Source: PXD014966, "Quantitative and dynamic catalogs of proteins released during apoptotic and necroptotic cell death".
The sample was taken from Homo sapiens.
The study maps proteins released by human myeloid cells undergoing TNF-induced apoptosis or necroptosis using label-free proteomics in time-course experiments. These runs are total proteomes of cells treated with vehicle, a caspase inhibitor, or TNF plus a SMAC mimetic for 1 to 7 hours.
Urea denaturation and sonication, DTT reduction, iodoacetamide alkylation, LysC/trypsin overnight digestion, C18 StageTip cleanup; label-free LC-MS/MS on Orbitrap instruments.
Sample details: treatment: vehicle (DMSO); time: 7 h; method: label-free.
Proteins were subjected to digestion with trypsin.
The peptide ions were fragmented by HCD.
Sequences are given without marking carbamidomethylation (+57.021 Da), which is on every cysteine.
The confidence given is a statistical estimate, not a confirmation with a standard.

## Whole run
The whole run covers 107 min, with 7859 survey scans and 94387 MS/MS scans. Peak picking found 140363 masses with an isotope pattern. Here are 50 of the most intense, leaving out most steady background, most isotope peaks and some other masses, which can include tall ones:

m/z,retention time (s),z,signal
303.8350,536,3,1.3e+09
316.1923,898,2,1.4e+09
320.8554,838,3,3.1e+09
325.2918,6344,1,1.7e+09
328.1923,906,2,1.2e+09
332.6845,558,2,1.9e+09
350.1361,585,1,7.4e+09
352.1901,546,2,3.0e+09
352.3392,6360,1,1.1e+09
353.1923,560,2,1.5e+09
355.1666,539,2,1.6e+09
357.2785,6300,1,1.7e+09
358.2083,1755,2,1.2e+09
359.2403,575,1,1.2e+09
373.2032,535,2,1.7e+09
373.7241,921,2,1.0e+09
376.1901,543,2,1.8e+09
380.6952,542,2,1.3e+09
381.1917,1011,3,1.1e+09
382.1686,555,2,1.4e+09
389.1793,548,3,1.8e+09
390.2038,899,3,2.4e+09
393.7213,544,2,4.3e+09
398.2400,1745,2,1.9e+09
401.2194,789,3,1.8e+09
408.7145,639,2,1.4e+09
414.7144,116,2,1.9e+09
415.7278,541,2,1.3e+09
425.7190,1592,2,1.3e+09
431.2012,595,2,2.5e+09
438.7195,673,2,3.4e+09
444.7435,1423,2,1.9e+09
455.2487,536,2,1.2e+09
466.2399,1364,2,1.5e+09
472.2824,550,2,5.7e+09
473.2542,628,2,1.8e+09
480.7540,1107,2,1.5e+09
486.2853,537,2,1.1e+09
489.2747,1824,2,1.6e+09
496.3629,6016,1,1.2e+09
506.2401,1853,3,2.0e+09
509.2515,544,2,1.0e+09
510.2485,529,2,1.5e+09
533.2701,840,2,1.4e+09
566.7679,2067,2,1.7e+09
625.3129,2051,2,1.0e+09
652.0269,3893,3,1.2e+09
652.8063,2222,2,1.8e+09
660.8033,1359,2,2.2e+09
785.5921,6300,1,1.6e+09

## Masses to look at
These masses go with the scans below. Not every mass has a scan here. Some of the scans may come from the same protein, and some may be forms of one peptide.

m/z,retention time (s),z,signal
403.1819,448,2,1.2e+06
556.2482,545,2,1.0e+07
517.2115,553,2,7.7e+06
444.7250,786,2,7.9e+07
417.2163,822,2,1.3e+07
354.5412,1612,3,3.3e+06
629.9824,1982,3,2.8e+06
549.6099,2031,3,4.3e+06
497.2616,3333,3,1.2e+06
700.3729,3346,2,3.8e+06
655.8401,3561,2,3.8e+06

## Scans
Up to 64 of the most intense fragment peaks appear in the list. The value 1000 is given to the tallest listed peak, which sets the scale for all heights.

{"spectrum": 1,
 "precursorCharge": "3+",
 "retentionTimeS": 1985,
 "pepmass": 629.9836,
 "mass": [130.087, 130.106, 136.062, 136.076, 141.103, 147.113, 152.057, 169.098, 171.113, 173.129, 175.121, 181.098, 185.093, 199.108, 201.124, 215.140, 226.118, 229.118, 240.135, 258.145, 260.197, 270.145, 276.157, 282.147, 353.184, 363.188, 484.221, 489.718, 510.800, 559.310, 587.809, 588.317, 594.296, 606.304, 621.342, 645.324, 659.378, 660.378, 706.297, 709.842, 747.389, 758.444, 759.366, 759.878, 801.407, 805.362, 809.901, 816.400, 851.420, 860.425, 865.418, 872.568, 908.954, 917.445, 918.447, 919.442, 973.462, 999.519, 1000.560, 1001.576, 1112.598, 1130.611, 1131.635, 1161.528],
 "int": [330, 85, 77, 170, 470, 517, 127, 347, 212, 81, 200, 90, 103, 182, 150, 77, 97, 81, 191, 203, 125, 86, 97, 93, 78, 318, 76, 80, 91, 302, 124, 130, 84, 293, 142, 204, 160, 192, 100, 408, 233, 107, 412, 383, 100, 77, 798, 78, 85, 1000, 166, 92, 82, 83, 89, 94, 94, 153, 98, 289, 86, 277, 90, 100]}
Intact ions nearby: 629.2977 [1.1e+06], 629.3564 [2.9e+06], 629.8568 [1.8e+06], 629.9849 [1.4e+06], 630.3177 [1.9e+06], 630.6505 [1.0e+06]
Identified fragments: y1 (147.113), y2 (276.157), y3 (363.188), y5 (559.310), y7 (747.389), y9 (919.442), y11^2 (587.809), y12^2 (645.324), y13^2 (709.842), y15^2 (809.901), y16^2 (860.425), y17^2 (908.954), y17^3 (606.304), b2 (169.098), b3 (270.145), y1-NH3 (130.087), y2-H2O (258.145), y16-H2O^2 (851.420), b4-H2O (353.184), a2 (141.103), int. PT-CO (171.113), int. TV-CO (173.129), int. PT-H2O (181.098), int. PT (199.108), int. TV (201.124), int. VE (229.118)
Best hit: APTTVEDRVGDSTPVSEK
Reliability: almost certain

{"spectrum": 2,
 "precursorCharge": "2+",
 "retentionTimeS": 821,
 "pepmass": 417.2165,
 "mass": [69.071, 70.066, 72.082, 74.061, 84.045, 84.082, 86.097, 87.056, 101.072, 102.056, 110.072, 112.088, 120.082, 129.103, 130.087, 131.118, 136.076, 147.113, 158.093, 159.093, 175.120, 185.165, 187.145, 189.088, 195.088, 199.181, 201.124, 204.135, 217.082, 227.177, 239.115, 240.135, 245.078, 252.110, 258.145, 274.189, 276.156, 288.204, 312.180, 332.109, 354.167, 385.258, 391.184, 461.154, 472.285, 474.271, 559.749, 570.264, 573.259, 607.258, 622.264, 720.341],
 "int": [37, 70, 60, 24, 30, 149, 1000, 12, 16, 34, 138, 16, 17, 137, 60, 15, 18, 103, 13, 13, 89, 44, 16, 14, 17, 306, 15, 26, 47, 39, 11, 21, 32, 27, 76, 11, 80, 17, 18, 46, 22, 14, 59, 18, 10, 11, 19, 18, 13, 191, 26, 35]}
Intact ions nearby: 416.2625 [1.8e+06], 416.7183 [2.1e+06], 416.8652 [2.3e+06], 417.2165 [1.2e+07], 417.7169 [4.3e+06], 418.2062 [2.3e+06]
Identified fragments: y1 (147.113), y2 (276.156), y3 (391.184), y5 (607.258), y6 (720.341), b2 (227.177), y1-H2O (129.103), y1-NH3 (130.087), y2-H2O (258.145), a2 (199.181), int. SE-CO (189.088), int. IS (201.124), int. SE (217.082), int. ED (245.078), int. SED (332.109), int. SEDE (461.154), immonium E-H2O (84.045), immonium K-NH3 (84.082), immonium L/I (86.097), immonium E (102.056)
Best hit: IISEDEK
Reliability: almost certain

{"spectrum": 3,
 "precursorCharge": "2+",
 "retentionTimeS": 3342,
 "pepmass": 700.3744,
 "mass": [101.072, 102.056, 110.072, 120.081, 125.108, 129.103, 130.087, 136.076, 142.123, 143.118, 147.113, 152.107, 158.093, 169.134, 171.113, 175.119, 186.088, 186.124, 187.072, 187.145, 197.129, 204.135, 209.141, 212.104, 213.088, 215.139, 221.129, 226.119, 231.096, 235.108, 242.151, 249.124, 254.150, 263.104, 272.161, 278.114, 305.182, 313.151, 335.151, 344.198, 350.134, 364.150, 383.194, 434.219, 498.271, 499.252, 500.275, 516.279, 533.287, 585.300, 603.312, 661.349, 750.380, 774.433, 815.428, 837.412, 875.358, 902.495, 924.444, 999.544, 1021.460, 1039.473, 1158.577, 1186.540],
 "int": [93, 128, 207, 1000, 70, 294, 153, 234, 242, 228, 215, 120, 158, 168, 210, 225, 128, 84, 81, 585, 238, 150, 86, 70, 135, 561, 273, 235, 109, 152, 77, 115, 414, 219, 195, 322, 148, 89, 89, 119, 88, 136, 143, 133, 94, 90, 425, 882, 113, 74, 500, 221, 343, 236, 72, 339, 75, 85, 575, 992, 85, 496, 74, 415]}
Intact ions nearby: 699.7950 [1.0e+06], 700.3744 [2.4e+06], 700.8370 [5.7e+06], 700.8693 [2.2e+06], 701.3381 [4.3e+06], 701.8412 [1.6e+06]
Identified fragments: y1 (175.119), y2 (335.151), y3 (434.219), y4 (533.287), y5 (661.349), y6 (774.433), y7 (902.495), y8 (999.544), y8^2 (500.275), b2 (171.113), b3 (272.161), y1-NH3 (158.093), b3-H2O (254.150), b4-H2O (383.194), a2 (143.118), immonium Q (101.072), immonium E (102.056)
Best hit: GLTEPQIQVVCR
Reliability: almost certain
Apparently also in the isolation window: LTFDSSFSPNTGK (2+), giving y1 (147.113), y2 (204.135), b2 (215.139), y3 (305.182), y5 (516.279), y6 (603.312), y7 (750.380), y8 (837.412), y9 (924.444), y10 (1039.473), y11 (1186.540)

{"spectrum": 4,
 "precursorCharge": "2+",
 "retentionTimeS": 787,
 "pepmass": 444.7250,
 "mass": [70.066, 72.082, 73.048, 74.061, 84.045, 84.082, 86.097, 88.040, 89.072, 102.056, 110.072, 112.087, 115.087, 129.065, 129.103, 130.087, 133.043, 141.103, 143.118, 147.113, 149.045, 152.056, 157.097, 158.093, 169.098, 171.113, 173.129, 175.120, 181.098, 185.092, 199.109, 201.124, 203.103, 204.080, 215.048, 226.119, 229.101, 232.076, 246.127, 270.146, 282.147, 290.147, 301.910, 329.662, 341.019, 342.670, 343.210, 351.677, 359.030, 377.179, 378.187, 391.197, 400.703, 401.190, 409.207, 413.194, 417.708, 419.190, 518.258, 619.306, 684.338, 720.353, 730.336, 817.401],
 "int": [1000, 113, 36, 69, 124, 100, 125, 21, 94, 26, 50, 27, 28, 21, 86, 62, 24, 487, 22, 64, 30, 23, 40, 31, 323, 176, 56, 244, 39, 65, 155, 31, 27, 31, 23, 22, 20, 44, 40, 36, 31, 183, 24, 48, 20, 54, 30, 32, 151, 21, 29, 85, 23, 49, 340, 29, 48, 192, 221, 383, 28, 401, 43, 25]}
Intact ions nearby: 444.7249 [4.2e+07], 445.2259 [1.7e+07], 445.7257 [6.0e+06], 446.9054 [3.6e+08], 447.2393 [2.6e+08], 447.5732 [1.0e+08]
Relative to scan 1, the neutral mass is about 999.49 Da lighter. Shared peaks include that scan's b2 and b3. Moved by the same mass, divided by the ion's charge: that scan's y17^2 to 409.207 (y7^2 here).
Identified fragments: y1 (175.120), y2 (290.147), y3 (419.190), y4 (518.258), y5 (619.306), y6 (720.353), y7 (817.401), y7^2 (409.207), b2 (169.098), b3 (270.146), y1-NH3 (158.093), y6-H2O^2 (351.677), a2 (141.103), int. PT-CO (171.113), int. TV-CO (173.129), int. PT-H2O (181.098), int. TT-H2O (185.092), int. PT (199.109), int. TV (201.124), int. TT (203.103), immonium P (70.066), immonium V (72.082), immonium T (74.061), immonium E-H2O (84.045), immonium D (88.040), immonium E (102.056), immonium R-NH3 (112.087)
Best hit: APTTVEDR
Reliability: almost certain

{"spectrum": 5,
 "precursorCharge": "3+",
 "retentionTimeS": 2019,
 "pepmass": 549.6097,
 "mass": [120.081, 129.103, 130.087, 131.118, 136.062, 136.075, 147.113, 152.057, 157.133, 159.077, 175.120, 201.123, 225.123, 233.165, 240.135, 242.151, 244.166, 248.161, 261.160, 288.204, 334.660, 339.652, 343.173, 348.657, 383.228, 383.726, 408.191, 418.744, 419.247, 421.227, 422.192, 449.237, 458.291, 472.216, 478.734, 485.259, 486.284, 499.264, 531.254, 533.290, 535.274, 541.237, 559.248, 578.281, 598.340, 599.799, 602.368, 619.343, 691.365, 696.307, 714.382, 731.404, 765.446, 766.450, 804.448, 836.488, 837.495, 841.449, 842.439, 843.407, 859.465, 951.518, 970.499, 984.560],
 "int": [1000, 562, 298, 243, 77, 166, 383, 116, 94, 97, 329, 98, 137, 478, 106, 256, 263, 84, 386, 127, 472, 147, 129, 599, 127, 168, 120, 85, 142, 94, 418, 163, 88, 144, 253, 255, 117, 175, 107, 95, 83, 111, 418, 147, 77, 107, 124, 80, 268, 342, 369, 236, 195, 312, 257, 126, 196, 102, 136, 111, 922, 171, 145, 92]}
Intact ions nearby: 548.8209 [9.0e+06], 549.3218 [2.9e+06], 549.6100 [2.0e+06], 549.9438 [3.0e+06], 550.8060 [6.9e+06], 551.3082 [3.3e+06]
Identified fragments: y1 (147.113), y2 (248.161), y4 (449.237), y4^2 (225.123), y5 (578.281), y6 (691.365), y7 (804.448), y8 (951.518), b3 (343.173), b4 (472.216), b5 (559.248), b6 (696.307), b6^2 (348.657), b7^2 (422.192), b8^2 (478.734), b9^2 (535.274), b10^2 (599.799), y1-H2O (129.103), y1-NH3 (130.087), b5-H2O (541.237), b6-H2O^2 (339.652), a5 (531.254), immonium F (120.081)
Best hit: RADESHFLIENSTK
Reliability: almost certain

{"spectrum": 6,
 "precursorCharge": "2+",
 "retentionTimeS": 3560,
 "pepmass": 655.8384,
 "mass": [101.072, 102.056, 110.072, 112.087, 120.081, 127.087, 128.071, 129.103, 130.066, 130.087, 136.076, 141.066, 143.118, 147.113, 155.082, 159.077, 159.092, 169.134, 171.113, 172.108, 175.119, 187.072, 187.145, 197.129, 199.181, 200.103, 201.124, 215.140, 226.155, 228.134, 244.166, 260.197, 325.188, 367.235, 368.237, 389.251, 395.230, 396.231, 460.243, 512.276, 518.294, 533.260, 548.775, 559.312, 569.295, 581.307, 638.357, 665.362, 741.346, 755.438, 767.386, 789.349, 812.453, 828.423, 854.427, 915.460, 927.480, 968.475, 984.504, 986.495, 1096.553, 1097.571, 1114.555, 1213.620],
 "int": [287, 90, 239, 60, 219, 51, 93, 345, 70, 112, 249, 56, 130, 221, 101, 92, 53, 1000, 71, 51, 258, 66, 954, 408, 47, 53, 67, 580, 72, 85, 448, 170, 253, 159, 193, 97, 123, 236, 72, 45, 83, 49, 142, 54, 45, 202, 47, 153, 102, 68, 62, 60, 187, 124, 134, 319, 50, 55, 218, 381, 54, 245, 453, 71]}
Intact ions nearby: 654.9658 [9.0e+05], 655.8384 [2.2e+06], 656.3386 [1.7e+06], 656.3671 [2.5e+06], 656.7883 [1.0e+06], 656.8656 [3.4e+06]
Identified fragments: y1 (175.119), y3 (389.251), y4 (518.294), y5 (665.362), y6 (828.423), y7 (915.460), y8 (986.495), y9 (1114.555), y10 (1213.620), b2 (197.129), b3 (325.188), y9-H2O (1096.553), y9-H2O^2 (548.775), a2 (169.134), int. AS-H2O (141.066), int. AS (159.077), int. QA-CO (172.108), int. TL-CO (187.145), int. QA (200.103), int. TL (215.140), int. VQ (228.134), immonium Q (101.072), immonium E (102.056), immonium R-NH3 (112.087), immonium F (120.081), immonium Y (136.076)
Best hit: PVQASYFETLR
Reliability: almost certain

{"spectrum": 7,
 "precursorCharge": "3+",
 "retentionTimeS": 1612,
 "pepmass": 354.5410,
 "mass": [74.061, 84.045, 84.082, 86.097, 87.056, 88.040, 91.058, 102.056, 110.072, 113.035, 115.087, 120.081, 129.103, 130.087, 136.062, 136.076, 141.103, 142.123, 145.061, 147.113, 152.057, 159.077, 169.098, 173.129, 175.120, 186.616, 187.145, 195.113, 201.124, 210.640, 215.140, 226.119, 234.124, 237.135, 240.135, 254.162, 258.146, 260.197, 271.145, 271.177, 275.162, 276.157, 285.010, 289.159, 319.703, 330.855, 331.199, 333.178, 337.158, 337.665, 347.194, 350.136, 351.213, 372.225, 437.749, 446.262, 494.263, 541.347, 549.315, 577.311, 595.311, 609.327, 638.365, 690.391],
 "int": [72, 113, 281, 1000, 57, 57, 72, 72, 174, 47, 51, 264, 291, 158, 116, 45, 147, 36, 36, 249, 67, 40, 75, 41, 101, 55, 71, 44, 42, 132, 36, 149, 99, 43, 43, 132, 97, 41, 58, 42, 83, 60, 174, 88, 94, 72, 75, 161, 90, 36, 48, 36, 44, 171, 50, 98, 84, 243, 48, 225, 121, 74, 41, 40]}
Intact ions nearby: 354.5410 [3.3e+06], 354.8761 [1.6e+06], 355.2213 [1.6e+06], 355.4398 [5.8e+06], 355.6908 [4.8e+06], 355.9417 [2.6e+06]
Identified fragments: y1 (147.113), y1^2 (74.061), y3 (372.225), y3^2 (186.616), b2 (254.162), b3 (351.213), b5 (577.311), b5^2 (289.159), b6 (690.391), y1-H2O (129.103), y1-NH3 (130.087), y2-NH3 (258.146), b2-NH3 (237.135), a5 (549.315), immonium E-H2O (84.045), immonium K-NH3 (84.082), immonium L/I (86.097), immonium E (102.056)
Best hit: PRPPELPQK
Reliability: about even

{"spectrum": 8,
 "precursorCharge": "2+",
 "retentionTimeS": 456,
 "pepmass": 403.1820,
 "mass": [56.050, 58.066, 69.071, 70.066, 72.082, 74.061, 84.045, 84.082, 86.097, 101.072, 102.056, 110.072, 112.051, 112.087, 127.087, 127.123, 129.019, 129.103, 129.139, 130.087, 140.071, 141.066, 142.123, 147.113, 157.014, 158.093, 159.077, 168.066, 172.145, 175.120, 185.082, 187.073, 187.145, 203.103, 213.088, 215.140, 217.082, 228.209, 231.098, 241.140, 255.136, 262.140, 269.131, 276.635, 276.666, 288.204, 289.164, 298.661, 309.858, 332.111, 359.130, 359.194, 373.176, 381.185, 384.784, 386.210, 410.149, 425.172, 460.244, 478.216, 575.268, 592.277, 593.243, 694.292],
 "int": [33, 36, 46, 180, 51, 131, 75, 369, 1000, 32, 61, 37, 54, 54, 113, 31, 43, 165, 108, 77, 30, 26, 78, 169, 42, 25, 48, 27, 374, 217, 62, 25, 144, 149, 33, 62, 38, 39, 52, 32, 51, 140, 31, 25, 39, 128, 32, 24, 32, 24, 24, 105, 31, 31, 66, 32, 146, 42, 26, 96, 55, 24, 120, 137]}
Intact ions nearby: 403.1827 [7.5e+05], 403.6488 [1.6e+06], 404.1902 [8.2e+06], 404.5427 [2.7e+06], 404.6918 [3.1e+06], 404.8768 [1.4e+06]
Identified fragments: y1 (147.113), y2 (262.140), y3 (359.194), y4 (460.244), y5 (575.268), b2 (231.098), y1-H2O (129.103), y1-NH3 (130.087), b2-H2O (213.088), a1 (74.061), a2 (203.103), immonium P (70.066), immonium E-H2O (84.045), immonium K-NH3 (84.082), immonium E (102.056)
Best hit: TEDTPDK
Reliability: almost certain

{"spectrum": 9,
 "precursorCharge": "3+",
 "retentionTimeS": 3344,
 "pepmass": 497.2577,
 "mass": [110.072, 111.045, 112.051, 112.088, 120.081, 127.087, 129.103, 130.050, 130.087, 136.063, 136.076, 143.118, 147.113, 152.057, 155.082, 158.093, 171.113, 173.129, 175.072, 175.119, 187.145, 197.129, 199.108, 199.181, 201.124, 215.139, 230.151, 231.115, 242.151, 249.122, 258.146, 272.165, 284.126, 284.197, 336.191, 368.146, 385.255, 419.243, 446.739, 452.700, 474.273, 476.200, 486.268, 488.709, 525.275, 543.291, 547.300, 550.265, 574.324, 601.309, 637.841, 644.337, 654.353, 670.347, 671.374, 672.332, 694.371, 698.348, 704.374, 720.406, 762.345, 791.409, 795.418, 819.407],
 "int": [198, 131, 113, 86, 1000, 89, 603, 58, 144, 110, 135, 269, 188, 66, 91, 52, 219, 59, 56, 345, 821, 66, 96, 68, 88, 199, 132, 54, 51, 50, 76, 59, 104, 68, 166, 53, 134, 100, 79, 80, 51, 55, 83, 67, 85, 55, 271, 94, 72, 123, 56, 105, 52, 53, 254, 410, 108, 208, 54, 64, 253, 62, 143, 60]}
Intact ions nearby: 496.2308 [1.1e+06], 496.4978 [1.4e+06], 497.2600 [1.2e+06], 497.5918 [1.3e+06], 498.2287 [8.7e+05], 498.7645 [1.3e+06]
Identified fragments: y1 (147.113), y5 (574.324), y6 (671.374), y6^2 (336.191), b5 (543.291), b6 (672.332), b7 (819.407), y1-H2O (129.103), y1-NH3 (130.087), y2-NH3 (258.146), y6-NH3 (654.353), y11-NH3^2 (601.309), b5-H2O (525.275), a6 (644.337), a7 (791.409), int. PAD (284.126), immonium R-NH3 (112.088), immonium F (120.081)
Best hit: DRGLTEFPADLQK
Reliability: highly likely

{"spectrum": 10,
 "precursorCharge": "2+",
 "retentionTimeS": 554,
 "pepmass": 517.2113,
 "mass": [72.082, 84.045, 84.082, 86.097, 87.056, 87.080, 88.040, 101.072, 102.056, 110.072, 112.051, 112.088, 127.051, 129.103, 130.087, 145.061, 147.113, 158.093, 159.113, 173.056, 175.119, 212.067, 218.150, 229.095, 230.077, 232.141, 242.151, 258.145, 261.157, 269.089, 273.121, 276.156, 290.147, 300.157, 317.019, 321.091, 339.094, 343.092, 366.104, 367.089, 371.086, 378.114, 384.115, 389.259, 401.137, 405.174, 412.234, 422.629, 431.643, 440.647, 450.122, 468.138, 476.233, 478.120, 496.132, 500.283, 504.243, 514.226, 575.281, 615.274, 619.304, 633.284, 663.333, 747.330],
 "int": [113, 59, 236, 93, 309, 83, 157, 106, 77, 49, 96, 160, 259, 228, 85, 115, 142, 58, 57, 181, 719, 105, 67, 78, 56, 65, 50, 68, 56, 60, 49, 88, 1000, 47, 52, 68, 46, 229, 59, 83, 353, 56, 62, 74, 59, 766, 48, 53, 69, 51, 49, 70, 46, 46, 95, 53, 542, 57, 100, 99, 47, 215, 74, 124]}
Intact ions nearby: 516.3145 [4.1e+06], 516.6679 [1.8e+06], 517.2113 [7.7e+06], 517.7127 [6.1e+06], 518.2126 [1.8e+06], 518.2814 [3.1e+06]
Identified fragments: y1 (175.119), y2 (290.147), y3 (405.174), y4 (504.243), y5 (633.284), y6 (747.330), b2 (173.056), y1-NH3 (158.093), y2-NH3 (273.121), y5-H2O (615.274), b3-H2O (269.089), b4-NH3 (384.115), a2 (145.061), int. NN (229.095), int. DN (230.077), immonium V (72.082), immonium E-H2O (84.045), immonium N (87.056), immonium D (88.040), immonium E (102.056), immonium R-NH3 (112.088)
Best hit: GDNNEVDDR
Reliability: almost certain

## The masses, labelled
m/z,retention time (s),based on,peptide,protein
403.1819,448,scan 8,TEDTPDK,NUP50
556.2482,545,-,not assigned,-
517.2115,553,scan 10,GDNNEVDDR,SEC11C
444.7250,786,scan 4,APTTVEDR,GORASP2
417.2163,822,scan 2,IISEDEK,STK10
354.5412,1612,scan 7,PRPPELPQK (uncertain),-
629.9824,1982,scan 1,APTTVEDRVGDSTPVSEK,GORASP2
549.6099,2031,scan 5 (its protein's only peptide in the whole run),RADESHFLIENSTK,TOPBP1 (rests on one peptide)
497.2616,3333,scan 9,DRGLTEFPADLQK,LRRC57
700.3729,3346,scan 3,GLTEPQIQVVCR,STK10
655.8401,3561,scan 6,PVQASYFETLR,NUDT3

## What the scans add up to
- Scans 1 and 4: 2 peptides of Golgi reassembly-stacking protein 2 (GORASP2, Q9H8Y8). These scans cover residues 421-438 of its 452 residues.
- Scans 2 and 3: 2 peptides of Serine/threonine-protein kinase 10 (STK10, O94804). These scans cover residues 128-139 and 547-553 of its 968 residues.